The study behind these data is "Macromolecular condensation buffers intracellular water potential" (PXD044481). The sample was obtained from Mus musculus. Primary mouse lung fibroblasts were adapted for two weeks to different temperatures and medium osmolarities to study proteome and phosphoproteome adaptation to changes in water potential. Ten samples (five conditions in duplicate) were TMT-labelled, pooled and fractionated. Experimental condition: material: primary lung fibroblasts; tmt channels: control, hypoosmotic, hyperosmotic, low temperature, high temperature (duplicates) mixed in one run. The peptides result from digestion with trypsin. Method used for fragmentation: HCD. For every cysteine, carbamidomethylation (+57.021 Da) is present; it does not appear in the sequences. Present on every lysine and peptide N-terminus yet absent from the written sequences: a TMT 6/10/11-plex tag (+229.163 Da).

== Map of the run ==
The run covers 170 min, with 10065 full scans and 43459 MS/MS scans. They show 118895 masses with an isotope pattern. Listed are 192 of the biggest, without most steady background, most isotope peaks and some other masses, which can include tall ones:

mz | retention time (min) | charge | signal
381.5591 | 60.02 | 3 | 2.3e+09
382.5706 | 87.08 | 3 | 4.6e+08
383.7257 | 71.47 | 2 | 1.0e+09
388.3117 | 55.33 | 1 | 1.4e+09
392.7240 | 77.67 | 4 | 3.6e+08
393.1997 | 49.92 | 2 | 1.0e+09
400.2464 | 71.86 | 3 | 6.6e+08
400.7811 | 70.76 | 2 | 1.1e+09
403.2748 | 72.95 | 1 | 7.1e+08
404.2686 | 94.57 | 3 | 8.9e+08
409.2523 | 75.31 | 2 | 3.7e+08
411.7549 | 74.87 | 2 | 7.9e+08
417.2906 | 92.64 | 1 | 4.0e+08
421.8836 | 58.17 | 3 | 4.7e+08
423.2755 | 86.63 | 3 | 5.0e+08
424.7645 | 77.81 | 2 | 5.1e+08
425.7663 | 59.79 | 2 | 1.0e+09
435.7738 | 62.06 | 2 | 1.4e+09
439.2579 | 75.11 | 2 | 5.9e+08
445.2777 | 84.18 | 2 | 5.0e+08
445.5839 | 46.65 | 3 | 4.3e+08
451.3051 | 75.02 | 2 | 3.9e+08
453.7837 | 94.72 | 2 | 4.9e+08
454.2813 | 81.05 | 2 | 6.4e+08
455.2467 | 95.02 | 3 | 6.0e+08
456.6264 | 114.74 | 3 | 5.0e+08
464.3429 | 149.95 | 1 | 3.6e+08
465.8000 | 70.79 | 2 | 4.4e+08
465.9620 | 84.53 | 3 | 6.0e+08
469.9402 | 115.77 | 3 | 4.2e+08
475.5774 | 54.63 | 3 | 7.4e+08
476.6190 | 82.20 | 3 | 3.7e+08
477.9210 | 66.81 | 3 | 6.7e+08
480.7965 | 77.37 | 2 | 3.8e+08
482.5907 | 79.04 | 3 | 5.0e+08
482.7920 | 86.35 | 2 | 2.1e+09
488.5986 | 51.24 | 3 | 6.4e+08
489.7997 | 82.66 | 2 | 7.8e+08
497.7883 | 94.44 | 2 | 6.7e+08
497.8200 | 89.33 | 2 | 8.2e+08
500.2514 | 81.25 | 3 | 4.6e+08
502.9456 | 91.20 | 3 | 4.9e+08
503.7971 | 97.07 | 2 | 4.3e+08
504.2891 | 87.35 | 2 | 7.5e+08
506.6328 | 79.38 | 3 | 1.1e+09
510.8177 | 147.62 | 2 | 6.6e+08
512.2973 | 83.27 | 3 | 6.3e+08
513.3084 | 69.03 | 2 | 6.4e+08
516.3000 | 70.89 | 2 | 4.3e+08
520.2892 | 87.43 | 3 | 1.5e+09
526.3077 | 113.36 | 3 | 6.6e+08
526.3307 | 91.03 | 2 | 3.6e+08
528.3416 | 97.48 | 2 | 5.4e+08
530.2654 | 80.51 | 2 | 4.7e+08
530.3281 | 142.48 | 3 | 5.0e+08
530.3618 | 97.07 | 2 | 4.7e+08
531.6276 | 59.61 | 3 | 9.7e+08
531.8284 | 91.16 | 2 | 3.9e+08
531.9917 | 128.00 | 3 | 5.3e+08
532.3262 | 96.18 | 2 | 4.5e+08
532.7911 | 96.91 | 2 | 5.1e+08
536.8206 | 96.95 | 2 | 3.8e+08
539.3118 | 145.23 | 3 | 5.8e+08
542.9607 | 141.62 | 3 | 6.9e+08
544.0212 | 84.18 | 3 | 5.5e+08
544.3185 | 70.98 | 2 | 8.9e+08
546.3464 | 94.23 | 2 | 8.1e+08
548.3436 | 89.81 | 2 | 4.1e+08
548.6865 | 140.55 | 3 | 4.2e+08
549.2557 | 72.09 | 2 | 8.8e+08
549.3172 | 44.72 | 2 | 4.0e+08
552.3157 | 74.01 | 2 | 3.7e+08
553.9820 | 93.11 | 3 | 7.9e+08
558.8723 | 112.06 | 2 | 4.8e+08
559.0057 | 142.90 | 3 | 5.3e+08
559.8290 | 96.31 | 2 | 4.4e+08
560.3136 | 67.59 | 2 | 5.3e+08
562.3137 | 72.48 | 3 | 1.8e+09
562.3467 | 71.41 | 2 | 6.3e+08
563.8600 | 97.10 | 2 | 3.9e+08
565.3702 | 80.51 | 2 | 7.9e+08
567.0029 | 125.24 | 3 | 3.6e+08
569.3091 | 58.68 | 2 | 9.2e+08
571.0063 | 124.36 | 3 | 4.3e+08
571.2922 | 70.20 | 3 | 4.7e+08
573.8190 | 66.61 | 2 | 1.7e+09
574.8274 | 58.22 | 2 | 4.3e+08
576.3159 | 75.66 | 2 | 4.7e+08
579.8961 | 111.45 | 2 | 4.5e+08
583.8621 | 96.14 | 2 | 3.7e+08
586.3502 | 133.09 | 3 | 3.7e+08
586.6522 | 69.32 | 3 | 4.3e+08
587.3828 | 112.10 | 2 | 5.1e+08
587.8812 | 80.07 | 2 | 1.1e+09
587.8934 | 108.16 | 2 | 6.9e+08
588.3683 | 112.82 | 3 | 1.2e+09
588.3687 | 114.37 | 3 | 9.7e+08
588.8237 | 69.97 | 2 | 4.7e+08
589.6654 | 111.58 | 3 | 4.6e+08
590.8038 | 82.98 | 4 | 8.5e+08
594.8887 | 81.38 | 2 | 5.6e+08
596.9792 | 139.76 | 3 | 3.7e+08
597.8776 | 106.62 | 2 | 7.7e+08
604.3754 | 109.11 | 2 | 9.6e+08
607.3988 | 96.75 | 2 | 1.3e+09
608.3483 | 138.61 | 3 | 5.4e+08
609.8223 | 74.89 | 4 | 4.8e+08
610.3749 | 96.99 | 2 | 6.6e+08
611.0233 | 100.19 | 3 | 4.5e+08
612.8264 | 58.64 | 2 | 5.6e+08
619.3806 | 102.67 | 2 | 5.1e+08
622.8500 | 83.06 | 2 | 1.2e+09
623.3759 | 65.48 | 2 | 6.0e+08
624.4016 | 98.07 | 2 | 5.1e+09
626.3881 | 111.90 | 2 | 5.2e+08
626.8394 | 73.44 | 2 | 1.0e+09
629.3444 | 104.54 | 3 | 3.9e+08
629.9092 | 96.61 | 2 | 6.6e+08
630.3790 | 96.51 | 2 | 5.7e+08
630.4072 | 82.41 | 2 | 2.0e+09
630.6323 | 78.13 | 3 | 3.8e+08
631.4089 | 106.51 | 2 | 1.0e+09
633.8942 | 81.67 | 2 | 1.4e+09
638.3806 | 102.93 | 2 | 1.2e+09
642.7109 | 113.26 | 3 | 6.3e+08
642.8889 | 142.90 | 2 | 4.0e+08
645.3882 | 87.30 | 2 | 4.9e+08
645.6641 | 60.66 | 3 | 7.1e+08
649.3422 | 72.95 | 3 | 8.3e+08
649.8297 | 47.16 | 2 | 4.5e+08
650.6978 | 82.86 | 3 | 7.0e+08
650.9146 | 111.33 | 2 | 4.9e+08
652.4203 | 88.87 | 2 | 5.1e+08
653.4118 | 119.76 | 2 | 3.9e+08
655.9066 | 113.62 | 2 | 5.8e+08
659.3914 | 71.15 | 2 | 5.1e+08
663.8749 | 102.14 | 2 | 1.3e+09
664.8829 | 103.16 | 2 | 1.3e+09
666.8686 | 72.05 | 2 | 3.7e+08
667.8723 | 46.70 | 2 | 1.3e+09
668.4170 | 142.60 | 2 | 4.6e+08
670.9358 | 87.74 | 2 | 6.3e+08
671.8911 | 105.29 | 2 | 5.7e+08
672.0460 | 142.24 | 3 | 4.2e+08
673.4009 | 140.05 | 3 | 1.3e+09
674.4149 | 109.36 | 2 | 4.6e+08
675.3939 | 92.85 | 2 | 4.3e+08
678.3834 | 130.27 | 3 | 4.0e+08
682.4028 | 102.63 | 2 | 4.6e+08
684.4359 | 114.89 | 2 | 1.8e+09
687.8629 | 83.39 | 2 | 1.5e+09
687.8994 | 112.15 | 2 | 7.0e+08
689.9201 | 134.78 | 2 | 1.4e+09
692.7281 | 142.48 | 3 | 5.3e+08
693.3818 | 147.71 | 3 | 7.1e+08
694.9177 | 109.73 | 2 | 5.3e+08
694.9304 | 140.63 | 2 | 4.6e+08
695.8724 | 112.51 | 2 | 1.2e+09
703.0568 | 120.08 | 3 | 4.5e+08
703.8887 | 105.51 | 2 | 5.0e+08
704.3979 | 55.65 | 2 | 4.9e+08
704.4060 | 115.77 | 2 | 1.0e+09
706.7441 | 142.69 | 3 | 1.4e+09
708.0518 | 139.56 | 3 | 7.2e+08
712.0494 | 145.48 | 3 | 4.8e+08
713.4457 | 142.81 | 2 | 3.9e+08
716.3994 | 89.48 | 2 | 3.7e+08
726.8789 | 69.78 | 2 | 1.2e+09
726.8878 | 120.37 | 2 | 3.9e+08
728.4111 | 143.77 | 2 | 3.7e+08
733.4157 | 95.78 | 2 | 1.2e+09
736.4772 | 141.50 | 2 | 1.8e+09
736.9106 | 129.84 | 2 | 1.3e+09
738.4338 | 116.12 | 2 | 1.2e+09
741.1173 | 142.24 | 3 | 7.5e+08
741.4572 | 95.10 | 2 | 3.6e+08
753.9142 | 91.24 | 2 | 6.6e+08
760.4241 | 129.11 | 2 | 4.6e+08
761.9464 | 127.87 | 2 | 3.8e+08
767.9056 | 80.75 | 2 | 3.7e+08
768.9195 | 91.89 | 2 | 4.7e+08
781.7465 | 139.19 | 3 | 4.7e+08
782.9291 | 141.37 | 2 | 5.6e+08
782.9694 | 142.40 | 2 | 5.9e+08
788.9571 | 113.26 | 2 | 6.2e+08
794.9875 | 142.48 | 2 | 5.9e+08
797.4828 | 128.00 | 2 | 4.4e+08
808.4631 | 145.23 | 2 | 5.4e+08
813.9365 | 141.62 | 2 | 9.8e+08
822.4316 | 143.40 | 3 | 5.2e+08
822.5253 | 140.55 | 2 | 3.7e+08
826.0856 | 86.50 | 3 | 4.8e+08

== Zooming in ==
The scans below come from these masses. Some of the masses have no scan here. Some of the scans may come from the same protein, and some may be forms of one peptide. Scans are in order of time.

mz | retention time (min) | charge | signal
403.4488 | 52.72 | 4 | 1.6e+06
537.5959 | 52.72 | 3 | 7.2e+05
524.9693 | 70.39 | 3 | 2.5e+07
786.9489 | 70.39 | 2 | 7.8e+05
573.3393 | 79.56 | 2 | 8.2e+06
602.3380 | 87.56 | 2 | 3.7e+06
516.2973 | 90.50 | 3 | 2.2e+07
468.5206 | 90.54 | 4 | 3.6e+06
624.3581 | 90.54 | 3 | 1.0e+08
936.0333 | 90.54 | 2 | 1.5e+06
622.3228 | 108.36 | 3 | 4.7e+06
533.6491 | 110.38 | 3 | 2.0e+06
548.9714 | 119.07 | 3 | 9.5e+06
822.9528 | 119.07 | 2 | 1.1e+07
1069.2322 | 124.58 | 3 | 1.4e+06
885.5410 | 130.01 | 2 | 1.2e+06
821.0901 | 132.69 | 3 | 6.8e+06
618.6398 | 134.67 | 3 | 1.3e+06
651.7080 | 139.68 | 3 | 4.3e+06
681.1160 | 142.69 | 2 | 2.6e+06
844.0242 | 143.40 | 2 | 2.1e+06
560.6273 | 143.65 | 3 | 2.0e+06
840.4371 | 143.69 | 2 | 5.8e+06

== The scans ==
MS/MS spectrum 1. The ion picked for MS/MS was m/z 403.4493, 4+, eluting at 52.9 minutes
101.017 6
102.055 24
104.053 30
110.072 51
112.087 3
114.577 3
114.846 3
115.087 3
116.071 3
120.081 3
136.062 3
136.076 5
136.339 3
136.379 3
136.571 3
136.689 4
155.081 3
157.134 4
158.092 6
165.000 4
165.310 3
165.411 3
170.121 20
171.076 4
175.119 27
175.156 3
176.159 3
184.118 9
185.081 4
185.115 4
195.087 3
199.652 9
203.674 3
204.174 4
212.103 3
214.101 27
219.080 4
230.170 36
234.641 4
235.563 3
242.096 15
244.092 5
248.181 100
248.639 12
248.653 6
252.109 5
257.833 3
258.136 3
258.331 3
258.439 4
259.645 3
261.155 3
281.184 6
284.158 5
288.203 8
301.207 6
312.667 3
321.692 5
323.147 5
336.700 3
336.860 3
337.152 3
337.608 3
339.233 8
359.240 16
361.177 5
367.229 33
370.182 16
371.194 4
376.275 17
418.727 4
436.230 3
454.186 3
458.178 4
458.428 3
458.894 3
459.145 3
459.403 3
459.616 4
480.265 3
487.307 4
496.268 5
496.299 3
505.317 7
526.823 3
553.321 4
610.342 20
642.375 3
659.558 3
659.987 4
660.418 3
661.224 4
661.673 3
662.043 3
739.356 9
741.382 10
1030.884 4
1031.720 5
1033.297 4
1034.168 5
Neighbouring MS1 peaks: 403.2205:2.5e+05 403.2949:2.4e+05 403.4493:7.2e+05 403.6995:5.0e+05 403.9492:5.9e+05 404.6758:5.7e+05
Proposed peptides:
* HEAGDMMGGHAIR | very strong
Source protein: Cathepsin B (Ctsb, P10605)
Interpreted peaks: Imm-H 110.07, cleaved tag 230.17, b1 367.23, Imm-M 104.05, y1 175.12, Imm-E 102.06, y6 610.34, b5^2 370.18, y3 359.24, b2^2 248.64, y7 741.38, b1^2 184.12, b5 739.36, y2 288.20, a1 339.23, y4^2 248.65, y1-NH3 158.09, b2 496.27, internal AGD 244.09, internal GGHA 323.15, b3^2 284.16, internal GGH 252.11, b5-H2O^2 361.18, y5 553.32, y7^2 371.19, y4 496.30, Imm-R-NH3 112.09, b4^2 312.67

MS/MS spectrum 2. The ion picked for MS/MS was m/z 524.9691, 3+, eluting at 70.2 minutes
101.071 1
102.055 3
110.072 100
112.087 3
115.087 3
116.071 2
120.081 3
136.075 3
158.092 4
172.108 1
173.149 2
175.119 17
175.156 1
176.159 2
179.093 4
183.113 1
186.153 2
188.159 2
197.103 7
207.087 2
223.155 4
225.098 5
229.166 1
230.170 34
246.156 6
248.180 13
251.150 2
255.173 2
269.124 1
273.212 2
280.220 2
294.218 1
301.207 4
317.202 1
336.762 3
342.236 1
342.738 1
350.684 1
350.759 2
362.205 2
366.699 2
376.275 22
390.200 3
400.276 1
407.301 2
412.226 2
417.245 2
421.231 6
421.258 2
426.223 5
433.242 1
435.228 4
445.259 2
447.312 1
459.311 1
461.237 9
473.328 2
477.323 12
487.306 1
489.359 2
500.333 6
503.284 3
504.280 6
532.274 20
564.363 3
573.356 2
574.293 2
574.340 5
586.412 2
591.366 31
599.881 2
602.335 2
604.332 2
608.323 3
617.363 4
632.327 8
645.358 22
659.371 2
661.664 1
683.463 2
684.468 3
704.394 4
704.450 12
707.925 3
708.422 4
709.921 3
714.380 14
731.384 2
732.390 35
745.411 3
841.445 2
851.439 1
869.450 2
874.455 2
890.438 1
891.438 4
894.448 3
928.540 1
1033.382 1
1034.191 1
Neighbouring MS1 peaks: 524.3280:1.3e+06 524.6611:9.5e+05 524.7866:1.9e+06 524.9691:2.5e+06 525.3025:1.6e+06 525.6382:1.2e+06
Proposed peptides:
* ACALSHINTK | very strong
Source protein: Quinone oxidoreductase-like protein 1 (Cryzl1, Q921W4)
Interpreted peaks: Imm-H 110.07, b5 732.39, cleaved tag 230.17, y3 591.37, b4 645.36, y1 376.28, b3 532.27, b5-H2O 714.38, y2 477.32, y4 704.45, b2 461.24, internal SH-CO 197.10, a3 504.28, b6-H2O^2 426.22, internal SH 225.10, y3-NH3 574.34, internal HI-CO 223.16, b6^2 435.23, a4 617.36, a5 704.39, b1 301.21, y3-H2O 573.36, b6 869.45, y5^2 421.26, internal HI 251.15, internal SH-H2O 207.09, a1 273.21, y2-H2O 459.31, a2 433.24, b6-H2O 851.44, y6 928.54

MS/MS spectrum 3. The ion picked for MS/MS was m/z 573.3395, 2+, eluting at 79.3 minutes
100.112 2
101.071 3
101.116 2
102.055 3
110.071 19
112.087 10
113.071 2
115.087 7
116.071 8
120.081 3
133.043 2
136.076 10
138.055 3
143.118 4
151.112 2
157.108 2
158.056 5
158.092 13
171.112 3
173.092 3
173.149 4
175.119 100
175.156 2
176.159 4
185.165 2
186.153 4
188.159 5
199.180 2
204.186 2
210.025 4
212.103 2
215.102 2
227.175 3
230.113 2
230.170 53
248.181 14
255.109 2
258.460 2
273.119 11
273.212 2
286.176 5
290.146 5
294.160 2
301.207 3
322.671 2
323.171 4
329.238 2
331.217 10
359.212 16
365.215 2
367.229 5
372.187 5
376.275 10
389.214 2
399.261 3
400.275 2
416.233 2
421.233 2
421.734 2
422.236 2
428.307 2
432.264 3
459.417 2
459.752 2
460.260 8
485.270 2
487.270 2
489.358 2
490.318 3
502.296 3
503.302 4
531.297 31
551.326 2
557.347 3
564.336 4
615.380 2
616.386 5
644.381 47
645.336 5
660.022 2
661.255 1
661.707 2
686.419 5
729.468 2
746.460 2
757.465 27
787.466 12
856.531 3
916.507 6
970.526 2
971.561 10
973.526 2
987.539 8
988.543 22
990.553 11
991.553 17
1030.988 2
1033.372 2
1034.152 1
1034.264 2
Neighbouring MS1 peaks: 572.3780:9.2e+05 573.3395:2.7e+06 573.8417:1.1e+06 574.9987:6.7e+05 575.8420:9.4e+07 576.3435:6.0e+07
Proposed peptides:
* ETALLVDR | very strong
Source protein: Cleavage stimulation factor subunit 3 (Cstf3, Q99LI7)
Interpreted peaks: y1 175.12, cleaved tag 230.17, b4 644.38, b3 531.30, b5 757.47, b1 359.21, y1-NH3 158.09, y7 787.47, y2-NH3 273.12, Imm-R-NH3 112.09, b7 971.56, a1 331.22, b2 460.26, y6 686.42, y2 290.15, internal TAL 286.18, a4 616.39, y3-NH3 372.19, a3 503.30, p-H2O^2 564.34, b6 856.53, y4 502.30, internal TA 173.09, internal LL 227.18, a2 432.26, internal TALL 399.26, Imm-E 102.06, internal VD 215.10, y3 389.21, y4-NH3 485.27, y1-H2O 157.11, y5 615.38, a5 729.47, internal LL-CO 199.18

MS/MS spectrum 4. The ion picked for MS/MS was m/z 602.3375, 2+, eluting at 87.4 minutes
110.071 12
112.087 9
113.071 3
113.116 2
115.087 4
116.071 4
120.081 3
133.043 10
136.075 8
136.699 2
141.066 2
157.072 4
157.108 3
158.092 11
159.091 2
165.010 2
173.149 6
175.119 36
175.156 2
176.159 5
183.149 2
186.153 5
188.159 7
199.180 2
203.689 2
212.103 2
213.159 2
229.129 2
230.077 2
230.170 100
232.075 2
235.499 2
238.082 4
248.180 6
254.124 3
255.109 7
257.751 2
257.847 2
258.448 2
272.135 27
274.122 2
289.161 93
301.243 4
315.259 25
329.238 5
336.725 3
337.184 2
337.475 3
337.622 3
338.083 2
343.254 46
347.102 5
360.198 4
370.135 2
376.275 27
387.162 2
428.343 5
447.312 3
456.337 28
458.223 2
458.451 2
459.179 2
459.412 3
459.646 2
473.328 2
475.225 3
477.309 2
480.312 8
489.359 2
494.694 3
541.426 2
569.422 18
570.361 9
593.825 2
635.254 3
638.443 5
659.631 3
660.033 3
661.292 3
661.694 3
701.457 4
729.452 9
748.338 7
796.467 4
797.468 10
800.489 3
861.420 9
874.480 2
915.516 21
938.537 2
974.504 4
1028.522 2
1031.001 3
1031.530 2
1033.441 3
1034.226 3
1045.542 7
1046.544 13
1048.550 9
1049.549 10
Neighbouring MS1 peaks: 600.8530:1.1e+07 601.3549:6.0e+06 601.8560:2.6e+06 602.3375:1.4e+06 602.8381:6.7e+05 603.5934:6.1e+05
Proposed peptides:
* LILCADNR | very strong
Source protein: Diacylglycerol kinase delta (Dgkd, E9PUQ8)
Interpreted peaks: cleaved tag 230.17, y2 289.16, b1 343.25, y1 175.12, b2 456.34, y2-NH3 272.14, a1 315.26, b6 915.52, b3 569.42, y1-NH3 158.09, Imm-C(cam) 133.04, b4 729.45, y7 861.42, Imm-R-NH3 112.09, y6 748.34, a2 428.34, internal CAD 347.10, a4 701.46, y5 635.25, b5 800.49, y4 475.23, y1-H2O 157.11, internal DN 230.08, internal LC 274.12, a3 541.43, p-NH3^2 593.83, internal CA 232.08, y3-NH3 387.16

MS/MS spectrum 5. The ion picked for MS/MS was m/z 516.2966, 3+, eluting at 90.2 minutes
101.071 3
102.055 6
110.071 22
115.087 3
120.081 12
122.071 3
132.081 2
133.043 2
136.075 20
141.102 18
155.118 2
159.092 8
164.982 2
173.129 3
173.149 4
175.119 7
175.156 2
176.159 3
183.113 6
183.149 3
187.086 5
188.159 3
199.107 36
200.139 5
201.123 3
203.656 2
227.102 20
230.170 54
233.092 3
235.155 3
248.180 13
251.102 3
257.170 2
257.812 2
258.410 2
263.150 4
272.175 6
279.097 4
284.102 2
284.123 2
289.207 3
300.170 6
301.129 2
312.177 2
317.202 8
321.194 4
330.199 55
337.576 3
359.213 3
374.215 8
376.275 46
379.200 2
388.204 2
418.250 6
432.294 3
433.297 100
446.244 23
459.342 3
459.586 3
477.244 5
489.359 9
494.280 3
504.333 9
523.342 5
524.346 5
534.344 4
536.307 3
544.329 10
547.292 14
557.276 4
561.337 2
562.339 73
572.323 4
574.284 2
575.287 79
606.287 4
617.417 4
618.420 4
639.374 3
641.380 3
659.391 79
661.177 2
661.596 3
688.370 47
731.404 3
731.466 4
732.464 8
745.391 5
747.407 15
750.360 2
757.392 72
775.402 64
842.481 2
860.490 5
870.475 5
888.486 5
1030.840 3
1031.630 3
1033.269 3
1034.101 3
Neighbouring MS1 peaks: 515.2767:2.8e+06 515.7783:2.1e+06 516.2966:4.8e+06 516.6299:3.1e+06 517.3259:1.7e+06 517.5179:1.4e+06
Proposed peptides:
* SEELSLPEGK | very strong
Source protein: Unconventional myosin-XVIIIa (Myo18a, Q9JMH9)
Interpreted peaks: y2 433.30, b3 575.29, y4 659.39, y3 562.34, b5-H2O 757.39, b5 775.40, y4^2 330.20, cleaved tag 230.17, b4 688.37, y1 376.28, internal PE-CO 199.11, b2 446.24, internal PE 227.10, a5 747.41, a3 547.29, y3-H2O 544.33, b1 317.20, Imm-E 102.06, a2 418.25, internal LS-H2O 183.11, b6-H2O 870.48, a6 860.49, b6 888.49, y4-H2O^2 321.19, b3-H2O 557.28, internal LS-CO 173.13, y4-H2O 641.38, a1 289.21, internal LS 201.12, internal PEG 284.12, y6-NH3 842.48

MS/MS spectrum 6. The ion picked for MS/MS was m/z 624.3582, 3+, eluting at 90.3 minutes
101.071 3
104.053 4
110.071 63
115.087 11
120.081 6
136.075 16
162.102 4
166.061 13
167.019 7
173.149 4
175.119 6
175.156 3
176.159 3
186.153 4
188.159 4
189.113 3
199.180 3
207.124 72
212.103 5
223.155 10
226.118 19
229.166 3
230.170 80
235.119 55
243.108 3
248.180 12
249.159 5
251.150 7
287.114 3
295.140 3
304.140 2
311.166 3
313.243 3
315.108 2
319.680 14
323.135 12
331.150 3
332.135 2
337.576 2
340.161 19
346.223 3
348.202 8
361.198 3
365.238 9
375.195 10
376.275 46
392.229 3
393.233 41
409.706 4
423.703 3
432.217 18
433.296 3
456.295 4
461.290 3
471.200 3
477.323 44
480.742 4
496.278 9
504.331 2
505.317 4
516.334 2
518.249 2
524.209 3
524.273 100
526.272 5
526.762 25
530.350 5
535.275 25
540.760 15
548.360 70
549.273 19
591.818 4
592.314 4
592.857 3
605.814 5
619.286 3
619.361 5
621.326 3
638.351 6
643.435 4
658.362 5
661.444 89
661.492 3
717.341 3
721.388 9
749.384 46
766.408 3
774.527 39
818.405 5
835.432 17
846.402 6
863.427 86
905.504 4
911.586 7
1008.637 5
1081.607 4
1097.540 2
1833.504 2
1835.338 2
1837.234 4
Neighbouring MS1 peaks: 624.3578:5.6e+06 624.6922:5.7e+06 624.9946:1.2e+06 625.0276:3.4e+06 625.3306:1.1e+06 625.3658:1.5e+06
Proposed peptides:
* YMPQNPHIIATK | very strong
Source protein: Histone-binding protein RBBP7 (Rbbp7, Q60973)
Interpreted peaks: b2 524.27, y4 661.44, b5 863.43, cleaved tag 230.17, internal PH-CO 207.12, y3 548.36, Imm-H 110.07, internal PH 235.12, y1 376.28, b4 749.38, y2 477.32, b1 393.23, y5 774.53, internal PQ 226.12, b7^2 549.27, internal PQN 340.16, a5 835.43, Imm-Y 136.08, b7-NH3^2 540.76, internal HI-CO 223.16, a4 721.39, a2 496.28, a1 365.24, internal PHI 348.20, internal HI 251.15, y6 911.59, b5-NH3 846.40, y3-H2O 530.35, b8^2 605.81, y7 1008.64, internal NP 212.10, y4-H2O 643.44, y6^2 456.30, Imm-M 104.05, b3 621.33, Imm-Q 101.07, internal MPQN 471.20, internal QN 243.11, b7 1097.54

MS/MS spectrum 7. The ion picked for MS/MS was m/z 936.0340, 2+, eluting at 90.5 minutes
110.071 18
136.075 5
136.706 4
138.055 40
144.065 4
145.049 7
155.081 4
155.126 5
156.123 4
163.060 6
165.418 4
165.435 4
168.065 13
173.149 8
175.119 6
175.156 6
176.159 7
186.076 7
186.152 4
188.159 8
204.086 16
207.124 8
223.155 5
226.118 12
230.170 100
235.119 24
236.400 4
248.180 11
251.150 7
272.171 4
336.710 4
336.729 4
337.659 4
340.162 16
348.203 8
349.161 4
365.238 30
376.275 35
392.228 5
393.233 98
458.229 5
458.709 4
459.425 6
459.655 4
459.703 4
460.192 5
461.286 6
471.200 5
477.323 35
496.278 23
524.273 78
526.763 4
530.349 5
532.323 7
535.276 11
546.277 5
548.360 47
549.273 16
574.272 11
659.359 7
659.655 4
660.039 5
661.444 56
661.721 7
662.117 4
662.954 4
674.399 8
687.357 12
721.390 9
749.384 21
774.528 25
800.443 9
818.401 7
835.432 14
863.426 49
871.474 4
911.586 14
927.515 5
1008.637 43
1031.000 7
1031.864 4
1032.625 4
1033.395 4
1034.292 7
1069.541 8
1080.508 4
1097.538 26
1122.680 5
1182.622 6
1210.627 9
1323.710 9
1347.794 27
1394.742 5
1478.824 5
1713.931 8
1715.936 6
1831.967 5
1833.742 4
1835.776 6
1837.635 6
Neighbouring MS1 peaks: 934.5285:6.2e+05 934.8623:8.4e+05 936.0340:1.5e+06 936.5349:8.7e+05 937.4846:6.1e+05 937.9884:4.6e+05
Same neutral mass as scan 6, at another charge and at about the same time. The peaks in common include that scan's b7^2, y1, y2, y3, y4, y5, y6 and y7.
Proposed peptides:
* YMPQNPHIIATK | very strong
Source protein: Histone-binding protein RBBP7 (Rbbp7, Q60973)
Interpreted peaks: cleaved tag 230.17, b1 393.23, b2 524.27, y4 661.44, b5 863.43, y3 548.36, y7 1008.64, y2 477.32, y1 376.28, a1 365.24, y10 1347.79, b7 1097.54, y5 774.53, internal PH 235.12, a2 496.28, b4 749.38, Imm-H 110.07, b7^2 549.27, internal PQN 340.16, y6 911.59, a5 835.43, internal PQ 226.12, internal PQNPHI 687.36, internal PQNPH 574.27, a4 721.39, b8 1210.63, b9 1323.71, internal PH-CO 207.12, a7 1069.54, internal PHI 348.20, y10^2 674.40, internal HI 251.15, internal PHIIA 532.32, internal PHII 461.29, a8 1182.62, y3-H2O 530.35, b10 1394.74, y8 1122.68, Imm-Y 136.08, y11 1478.82, internal HI-CO 223.16, p-NH3^2 927.52, internal MPQN 471.20, internal NPH 349.16, b7-NH3 1080.51

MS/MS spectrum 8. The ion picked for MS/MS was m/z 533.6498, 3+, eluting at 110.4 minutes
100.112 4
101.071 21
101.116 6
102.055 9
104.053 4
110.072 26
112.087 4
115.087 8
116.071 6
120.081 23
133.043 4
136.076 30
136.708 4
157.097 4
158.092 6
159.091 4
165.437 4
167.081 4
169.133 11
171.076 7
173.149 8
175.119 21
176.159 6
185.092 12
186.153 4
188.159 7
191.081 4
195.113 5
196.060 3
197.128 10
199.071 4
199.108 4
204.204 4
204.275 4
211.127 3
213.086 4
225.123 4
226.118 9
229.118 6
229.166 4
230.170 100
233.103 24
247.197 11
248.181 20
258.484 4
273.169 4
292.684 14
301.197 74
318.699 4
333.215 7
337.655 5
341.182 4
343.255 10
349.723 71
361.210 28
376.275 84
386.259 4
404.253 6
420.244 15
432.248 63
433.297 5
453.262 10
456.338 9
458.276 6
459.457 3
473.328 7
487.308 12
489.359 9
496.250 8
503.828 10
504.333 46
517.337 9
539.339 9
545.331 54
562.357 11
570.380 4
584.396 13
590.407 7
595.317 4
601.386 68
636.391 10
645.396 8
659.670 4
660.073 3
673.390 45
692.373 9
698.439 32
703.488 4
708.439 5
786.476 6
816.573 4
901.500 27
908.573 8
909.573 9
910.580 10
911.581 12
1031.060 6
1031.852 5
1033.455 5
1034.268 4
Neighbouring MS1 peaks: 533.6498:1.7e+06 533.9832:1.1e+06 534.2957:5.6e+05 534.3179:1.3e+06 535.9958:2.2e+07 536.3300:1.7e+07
Proposed peptides:
* MALQLDPPQK | very strong
Source protein: Diacylglycerol kinase delta (Dgkd, E9PUQ8)
Interpreted peaks: cleaved tag 230.17, y1 376.28, y3^2 301.20, y4^2 349.72, y3 601.39, b2 432.25, b3 545.33, y2 504.33, b4 673.39, y4 698.44, b1 361.21, b6 901.50, Imm-Q 101.07, y3-NH3^2 292.68, internal DP-CO 185.09, y2-NH3 487.31, a3 517.34, internal PQ 226.12, a4 645.40, a1 333.22, a2 404.25, b5 786.48, internal LD 229.12, internal PP 195.11, Imm-M 104.05, internal DP 213.09

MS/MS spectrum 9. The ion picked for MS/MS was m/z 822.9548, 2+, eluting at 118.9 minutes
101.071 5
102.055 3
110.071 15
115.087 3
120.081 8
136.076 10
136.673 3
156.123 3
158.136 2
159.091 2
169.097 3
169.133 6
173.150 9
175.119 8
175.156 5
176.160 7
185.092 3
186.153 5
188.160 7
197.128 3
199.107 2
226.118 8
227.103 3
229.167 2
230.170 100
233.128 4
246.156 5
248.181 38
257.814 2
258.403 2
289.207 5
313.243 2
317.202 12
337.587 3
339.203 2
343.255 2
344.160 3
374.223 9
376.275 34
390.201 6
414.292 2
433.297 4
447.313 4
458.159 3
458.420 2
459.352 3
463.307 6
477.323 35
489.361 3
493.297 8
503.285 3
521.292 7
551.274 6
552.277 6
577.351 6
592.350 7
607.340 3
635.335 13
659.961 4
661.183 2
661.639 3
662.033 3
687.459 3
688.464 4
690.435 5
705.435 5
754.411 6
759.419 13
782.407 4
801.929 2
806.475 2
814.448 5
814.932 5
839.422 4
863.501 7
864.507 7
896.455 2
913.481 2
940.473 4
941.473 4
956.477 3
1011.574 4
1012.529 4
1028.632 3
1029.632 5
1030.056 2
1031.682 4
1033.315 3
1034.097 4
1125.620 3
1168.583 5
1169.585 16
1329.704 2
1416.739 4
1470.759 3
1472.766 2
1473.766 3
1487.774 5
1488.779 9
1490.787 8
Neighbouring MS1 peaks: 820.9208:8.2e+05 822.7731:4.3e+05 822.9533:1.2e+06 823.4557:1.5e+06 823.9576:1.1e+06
Proposed peptides:
* SGFNFGTLDTK | very strong
Source protein: Nuclear pore complex protein Nup153 (Nup153, E9Q3G8)
Interpreted peaks: cleaved tag 230.17, y2 477.32, y1 376.28, b4 635.34, b1 317.20, b2 374.22, a3 493.30, Imm-F 120.08, y3 592.35, b3 521.29, y6+i 864.51, y6 863.50, a5 754.41, a1 289.21, b9 1168.58, y4 705.44, b7+i 941.47, b7 940.47, b5 782.41, b6 839.42, a4 607.34, b3-H2O 503.29, y5 806.48

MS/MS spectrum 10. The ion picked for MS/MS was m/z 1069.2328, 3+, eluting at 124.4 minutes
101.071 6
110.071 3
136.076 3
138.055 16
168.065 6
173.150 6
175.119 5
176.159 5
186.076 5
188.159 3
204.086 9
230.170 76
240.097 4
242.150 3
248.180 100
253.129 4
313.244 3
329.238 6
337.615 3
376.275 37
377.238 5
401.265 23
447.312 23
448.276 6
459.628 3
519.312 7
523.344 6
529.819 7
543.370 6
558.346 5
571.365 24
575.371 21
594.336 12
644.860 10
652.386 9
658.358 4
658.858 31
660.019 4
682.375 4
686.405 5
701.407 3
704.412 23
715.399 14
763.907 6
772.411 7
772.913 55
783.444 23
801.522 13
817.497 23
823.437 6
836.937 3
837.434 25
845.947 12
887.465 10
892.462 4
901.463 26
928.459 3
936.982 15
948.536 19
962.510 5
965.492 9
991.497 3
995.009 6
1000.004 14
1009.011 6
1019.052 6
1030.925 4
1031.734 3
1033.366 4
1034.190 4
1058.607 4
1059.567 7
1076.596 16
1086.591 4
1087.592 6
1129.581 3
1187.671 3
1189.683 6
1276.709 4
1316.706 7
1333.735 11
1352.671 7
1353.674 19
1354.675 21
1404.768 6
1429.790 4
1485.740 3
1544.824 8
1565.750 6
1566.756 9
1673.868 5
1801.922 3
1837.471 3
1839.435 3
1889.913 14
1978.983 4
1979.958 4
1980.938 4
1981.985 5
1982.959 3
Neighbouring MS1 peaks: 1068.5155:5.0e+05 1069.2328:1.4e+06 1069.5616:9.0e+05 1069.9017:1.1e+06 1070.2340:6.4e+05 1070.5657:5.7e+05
Proposed peptides:
* VKDQEEELDEQAGSIQMLEQAK | very strong
Source protein: Unconventional myosin-XVIIIa (Myo18a, Q9JMH9)
Interpreted peaks: cleaved tag 230.17, b9^2 772.91, y1 376.28, b7^2 658.86, b11^2 901.46, b10^2 837.43, y4 704.41, b3^2 401.27, y2 447.31, y5 817.50, y3 575.37, y6 948.54, y7 1076.60, b12^2 936.98, b8^2 715.40, b14-H2O^2 1000.00, b3 801.52, b6^2 594.34, y10 1333.74, b13^2 965.49, b9 1544.82, y7-NH3 1059.57, b7 1316.71, b5^2 529.82, y11 1404.77, y8 1189.68, b14^2 1009.01, b9-H2O^2 763.91, Imm-Q 101.07, b1 329.24, b10 1673.87, y3-NH3 558.35, y4-H2O 686.41, b8 1429.79, b11-H2O^2 892.46, y10-H2O^2 658.36, y9 1276.71, internal IQ 242.15, b6 1187.67, b16^2 1129.58, b11 1801.92

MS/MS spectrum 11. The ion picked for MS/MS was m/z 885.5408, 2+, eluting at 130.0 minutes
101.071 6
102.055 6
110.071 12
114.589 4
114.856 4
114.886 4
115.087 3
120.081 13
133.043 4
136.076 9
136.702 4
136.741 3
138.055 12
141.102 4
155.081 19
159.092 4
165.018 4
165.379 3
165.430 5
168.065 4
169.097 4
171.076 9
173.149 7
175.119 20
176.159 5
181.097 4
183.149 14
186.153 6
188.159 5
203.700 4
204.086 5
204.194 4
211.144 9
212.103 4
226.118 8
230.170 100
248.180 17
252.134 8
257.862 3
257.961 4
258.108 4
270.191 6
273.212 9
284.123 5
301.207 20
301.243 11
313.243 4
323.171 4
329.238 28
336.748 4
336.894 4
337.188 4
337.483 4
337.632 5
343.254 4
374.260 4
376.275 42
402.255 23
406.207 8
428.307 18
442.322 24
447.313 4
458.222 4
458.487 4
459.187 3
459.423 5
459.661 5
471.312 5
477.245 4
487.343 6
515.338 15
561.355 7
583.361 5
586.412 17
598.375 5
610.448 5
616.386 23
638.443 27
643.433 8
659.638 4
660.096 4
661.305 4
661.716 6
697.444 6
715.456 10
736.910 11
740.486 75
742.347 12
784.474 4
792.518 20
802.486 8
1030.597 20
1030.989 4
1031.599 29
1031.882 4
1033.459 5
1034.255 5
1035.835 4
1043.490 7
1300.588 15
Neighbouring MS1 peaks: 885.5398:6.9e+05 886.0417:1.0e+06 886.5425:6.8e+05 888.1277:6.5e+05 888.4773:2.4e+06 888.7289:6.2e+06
Proposed peptides:
* ATLTVSLDPGPLK | very strong
Source protein: mRNA turnover protein 4 homolog (Mrto4, Q9D0I8)
Interpreted peaks: cleaved tag 230.17, y5 740.49, y1 376.28, b2 402.26, b4 616.39, b1 301.21, b8 1030.60, y3 586.41, b3 515.34, b5 715.46, a1 273.21, internal PGP 252.13, y4 643.43, b6 802.49, b5-H2O 697.44, a3 487.34, b4-H2O 598.38, b6-H2O 784.47, a2 374.26

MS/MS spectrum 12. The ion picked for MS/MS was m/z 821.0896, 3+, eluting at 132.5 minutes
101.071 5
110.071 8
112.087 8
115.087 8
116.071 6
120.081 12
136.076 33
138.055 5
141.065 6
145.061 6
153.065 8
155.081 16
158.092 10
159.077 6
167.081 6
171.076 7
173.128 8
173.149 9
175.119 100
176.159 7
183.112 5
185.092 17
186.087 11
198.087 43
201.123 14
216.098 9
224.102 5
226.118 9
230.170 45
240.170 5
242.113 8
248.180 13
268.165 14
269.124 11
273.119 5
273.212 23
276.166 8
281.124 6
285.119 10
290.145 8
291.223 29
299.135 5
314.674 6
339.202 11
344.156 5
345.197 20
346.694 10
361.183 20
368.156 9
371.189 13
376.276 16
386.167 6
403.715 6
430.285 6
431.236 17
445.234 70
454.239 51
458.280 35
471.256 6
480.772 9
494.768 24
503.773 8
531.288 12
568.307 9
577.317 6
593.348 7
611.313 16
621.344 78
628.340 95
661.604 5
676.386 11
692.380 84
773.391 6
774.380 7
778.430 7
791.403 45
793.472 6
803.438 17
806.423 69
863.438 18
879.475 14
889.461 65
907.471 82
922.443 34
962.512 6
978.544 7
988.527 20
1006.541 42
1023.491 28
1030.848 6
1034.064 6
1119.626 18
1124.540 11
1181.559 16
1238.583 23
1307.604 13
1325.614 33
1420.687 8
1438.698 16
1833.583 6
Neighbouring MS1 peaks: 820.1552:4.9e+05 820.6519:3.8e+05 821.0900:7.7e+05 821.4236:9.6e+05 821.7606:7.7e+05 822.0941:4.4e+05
Proposed peptides: unassigned

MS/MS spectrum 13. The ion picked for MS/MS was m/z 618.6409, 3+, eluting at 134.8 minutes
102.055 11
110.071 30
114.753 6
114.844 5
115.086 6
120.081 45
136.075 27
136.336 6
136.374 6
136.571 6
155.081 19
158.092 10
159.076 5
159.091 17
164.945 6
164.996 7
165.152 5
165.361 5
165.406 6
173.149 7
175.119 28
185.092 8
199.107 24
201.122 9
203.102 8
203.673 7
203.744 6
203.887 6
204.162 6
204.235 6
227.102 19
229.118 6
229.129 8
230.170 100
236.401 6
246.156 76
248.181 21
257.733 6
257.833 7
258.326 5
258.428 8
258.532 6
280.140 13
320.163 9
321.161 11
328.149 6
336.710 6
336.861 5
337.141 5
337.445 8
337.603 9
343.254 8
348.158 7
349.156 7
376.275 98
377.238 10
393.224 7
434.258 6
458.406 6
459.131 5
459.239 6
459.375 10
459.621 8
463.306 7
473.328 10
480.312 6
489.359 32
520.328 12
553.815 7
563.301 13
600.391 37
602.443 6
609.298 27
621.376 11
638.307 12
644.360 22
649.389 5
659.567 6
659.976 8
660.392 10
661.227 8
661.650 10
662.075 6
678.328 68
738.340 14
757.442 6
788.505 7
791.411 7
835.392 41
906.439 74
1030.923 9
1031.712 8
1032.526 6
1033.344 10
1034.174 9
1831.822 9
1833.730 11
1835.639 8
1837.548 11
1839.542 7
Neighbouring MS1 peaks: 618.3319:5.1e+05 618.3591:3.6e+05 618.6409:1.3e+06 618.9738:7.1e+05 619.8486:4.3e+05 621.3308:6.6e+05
Proposed peptides:
* FGEDIDLPETFDAR | very strong
Source protein: Cathepsin B (Ctsb, P10605)
Interpreted peaks: cleaved tag 230.17, y2 246.16, b6 906.44, b4 678.33, Imm-F 120.08, y7 835.39, y1 175.12, y5 609.30, y6 738.34, b3 563.30, Imm-E 102.06, b1 377.24, y1-NH3 158.09, y2-NH3 229.13, b5 791.41, internal PET 328.15, b2 434.26

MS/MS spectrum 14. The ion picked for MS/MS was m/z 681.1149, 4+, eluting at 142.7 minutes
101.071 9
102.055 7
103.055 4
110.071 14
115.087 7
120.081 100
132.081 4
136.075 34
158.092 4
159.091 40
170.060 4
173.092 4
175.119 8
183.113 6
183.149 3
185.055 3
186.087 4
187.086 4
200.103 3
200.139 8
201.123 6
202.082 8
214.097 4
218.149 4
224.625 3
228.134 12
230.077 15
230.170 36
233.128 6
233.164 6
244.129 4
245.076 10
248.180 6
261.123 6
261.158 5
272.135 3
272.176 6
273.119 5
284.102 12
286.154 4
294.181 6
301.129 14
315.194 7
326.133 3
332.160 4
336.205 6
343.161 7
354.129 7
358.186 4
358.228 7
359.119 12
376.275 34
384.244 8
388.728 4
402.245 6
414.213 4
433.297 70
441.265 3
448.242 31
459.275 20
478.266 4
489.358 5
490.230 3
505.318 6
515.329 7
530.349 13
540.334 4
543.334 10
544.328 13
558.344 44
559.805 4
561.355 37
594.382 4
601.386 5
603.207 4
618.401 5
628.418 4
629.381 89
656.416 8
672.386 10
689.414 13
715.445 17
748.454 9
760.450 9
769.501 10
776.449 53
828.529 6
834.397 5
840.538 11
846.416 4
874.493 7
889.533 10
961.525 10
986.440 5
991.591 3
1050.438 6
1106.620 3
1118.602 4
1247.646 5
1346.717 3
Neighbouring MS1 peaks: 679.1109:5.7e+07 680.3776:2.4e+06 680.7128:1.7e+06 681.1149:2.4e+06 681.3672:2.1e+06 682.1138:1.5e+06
Proposed peptides:
* GATVAFLNDEVWNLSNAQQGK picked at isotope +1 | strong
Source protein: Quinone oxidoreductase-like protein 1 (Cryzl1, Q921W4)
Interpreted peaks: Imm-F 120.08, b5 629.38, y2 433.30, b6 776.45, b4 558.34, Imm-W 159.09, y3 561.36, cleaved tag 230.17, y1 376.28, b3 459.28, internal ND 230.08, internal WN 301.13, y3-NH3 544.33, a4 530.35, y4 689.41, internal NDE 359.12, internal LN 228.13, y7 961.53, internal DE 245.08, b7 889.53, y4-NH3 672.39, Imm-Q 101.07, a6 748.45, y5 760.45, internal LN-CO 200.14, internal SN 202.08, internal LND 343.16, b2 358.23, y6 874.49, Imm-E 102.06, internal TV 201.12, internal FL-CO 233.16, internal TV-H2O 183.11, internal SNA 273.12, internal FL 261.16, a5 601.39, b10 1247.65, internal AT 173.09, internal VW 286.15, internal WNL 414.21, b9 1118.60, internal NA-CO 158.09, b4-H2O 540.33, internal NA 186.09, b11 1346.72, internal AQ 200.10, internal FLND 490.23, b3-H2O 441.27

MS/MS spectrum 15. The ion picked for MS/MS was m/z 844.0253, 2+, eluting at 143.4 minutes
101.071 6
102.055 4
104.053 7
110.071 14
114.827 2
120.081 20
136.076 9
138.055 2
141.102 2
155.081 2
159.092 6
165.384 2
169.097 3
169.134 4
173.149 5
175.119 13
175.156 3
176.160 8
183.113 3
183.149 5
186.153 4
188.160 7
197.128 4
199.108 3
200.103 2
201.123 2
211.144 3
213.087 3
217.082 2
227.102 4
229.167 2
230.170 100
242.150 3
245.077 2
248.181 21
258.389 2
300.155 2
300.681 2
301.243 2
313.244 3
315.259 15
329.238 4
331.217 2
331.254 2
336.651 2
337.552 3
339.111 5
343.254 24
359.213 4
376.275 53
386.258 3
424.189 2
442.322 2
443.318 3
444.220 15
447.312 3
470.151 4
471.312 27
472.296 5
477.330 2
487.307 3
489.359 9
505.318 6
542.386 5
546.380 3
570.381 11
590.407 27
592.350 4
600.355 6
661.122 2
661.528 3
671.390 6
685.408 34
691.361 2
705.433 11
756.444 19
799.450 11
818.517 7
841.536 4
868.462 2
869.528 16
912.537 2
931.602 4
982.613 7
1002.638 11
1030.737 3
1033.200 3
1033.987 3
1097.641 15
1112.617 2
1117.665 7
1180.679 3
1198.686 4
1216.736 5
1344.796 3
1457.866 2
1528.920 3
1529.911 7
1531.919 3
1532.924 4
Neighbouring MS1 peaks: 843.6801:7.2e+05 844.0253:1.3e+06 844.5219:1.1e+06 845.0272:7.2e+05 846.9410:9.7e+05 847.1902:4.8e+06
Proposed peptides:
* LQVDALIDTIK | very strong
Source protein: Unconventional myosin-XVIIIa (Myo18a, Q9JMH9)
Interpreted peaks: cleaved tag 230.17, y1 376.28, b4 685.41, y3 590.41, b2 471.31, b1 343.25, b5 756.44, b6 869.53, a1 315.26, b8 1097.64, y4 705.43, y7 1002.64, b3 570.38, y2 489.36, b7 982.61, y8 1117.67, y5 818.52, y9-NH3^2 600.36, Imm-Q 101.07, a3 542.39, y9 1216.74, y6 931.60, b9 1198.69, a6 841.54, a2 443.32, b9-H2O 1180.68, y10 1344.80, internal DT 217.08, internal DAL 300.16

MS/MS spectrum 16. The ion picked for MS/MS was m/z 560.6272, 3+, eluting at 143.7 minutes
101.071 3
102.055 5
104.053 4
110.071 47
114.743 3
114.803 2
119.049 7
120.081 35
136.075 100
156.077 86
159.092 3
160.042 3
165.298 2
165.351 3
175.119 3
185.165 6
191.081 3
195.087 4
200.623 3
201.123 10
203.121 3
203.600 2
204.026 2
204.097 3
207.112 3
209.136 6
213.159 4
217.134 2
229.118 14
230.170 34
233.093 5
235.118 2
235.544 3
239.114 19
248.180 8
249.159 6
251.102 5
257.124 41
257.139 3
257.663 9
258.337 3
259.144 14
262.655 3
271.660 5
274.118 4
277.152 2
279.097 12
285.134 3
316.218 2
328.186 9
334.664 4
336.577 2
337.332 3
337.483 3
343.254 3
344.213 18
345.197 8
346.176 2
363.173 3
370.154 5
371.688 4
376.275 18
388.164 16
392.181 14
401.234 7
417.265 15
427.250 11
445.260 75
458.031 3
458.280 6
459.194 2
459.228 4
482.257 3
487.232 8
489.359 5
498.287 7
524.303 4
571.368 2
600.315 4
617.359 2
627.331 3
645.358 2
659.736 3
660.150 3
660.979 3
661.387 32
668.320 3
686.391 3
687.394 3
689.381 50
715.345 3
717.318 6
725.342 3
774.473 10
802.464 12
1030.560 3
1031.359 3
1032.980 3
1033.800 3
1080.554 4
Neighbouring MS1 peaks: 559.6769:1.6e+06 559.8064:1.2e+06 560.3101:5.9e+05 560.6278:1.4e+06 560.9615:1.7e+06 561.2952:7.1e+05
Proposed peptides:
* NTPFLYDLVMTH | very strong
Source protein: Histone-binding protein RBBP7 (Rbbp7, Q60973) (or a close relative)
Interpreted peaks: Imm-Y 136.08, y1 156.08, b2 445.26, b4 689.38, Imm-H 110.07, y2 257.12, Imm-F 120.08, cleaved tag 230.17, a4 661.39, y2-H2O 239.11, b1 344.21, y3 388.16, a2 417.27, internal DL 229.12, internal LYD 392.18, b5 802.46, internal YD 279.10, b2-H2O 427.25, a5 774.47, internal DL-CO 201.12, internal DLV 328.19, y4 487.23, internal LY-CO 249.16, internal LV-CO 185.17, y3-H2O 370.15, internal MT 233.09, internal YD-CO 251.10, internal LV 213.16, internal DLVM 459.23, b7 1080.55, y5 600.32, b3-H2O 524.30, Imm-M 104.05, y6 715.35, a1 316.22, internal TPF 346.18, internal LY 277.15

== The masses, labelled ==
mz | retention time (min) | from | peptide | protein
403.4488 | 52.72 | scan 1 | HEAGDMMGGHAIR | Ctsb
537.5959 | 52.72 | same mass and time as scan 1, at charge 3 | HEAGDMMGGHAIR | Ctsb
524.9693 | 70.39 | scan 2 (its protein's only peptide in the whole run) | ACALSHINTK | Cryzl1 (rests on one peptide)
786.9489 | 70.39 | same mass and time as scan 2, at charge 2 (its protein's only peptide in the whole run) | ACALSHINTK | Cryzl1 (rests on one peptide)
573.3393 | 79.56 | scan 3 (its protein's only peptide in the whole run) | ETALLVDR | Cstf3 (rests on one peptide)
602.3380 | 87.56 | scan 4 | LILCADNR | Dgkd
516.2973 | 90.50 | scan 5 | SEELSLPEGK | Myo18a
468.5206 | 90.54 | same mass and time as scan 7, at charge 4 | YMPQNPHIIATK | Rbbp7
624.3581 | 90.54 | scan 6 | YMPQNPHIIATK | Rbbp7
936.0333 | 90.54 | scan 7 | YMPQNPHIIATK | Rbbp7
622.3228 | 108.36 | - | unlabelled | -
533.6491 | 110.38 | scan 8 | MALQLDPPQK | Dgkd
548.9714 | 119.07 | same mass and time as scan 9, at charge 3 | SGFNFGTLDTK | Nup153
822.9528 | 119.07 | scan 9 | SGFNFGTLDTK | Nup153
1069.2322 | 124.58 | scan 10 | VKDQEEELDEQAGSIQMLEQAK | Myo18a
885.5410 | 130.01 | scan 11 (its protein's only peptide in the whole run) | ATLTVSLDPGPLK | Mrto4 (rests on one peptide)
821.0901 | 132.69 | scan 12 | unlabelled | -
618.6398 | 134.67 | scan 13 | FGEDIDLPETFDAR | Ctsb
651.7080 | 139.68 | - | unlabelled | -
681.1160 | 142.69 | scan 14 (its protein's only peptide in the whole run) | GATVAFLNDEVWNLSNAQQGK picked at isotope +1 | Cryzl1 (rests on one peptide)
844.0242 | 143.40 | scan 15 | LQVDALIDTIK | Myo18a
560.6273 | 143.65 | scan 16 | NTPFLYDLVMTH | Rbbp7 (or a close relative)
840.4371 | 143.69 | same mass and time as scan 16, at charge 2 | NTPFLYDLVMTH | Rbbp7 (or a close relative)

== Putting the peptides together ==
- Scans 1 and 13: 2 peptides of Cathepsin B (Ctsb, P10605). These scans cover residues 74-87 and 269-281 of its 339 residues.
- Scans 2 and 14: 2 peptides of Quinone oxidoreductase-like protein 1 (Cryzl1, Q921W4). These scans cover residues 39-48 and 278-298 of its 348 residues.
- Scans 4 and 8: 2 peptides of Diacylglycerol kinase delta (Dgkd, E9PUQ8). These scans cover residues 124-131 and 1062-1071 of its 1220 residues.
- Scans 5, 10 and 15: 3 peptides of Unconventional myosin-XVIIIa (Myo18a, Q9JMH9). These scans cover residues 368-377, 1023-1033 and 1547-1568 of its 2050 residues.
- Scans 6, 7 and 16: 2 peptides of Histone-binding protein RBBP7 (Rbbp7, Q60973). These scans cover residues 26-37 and 131-142 of its 425 residues. 1 of the peptides could also come from a close relative.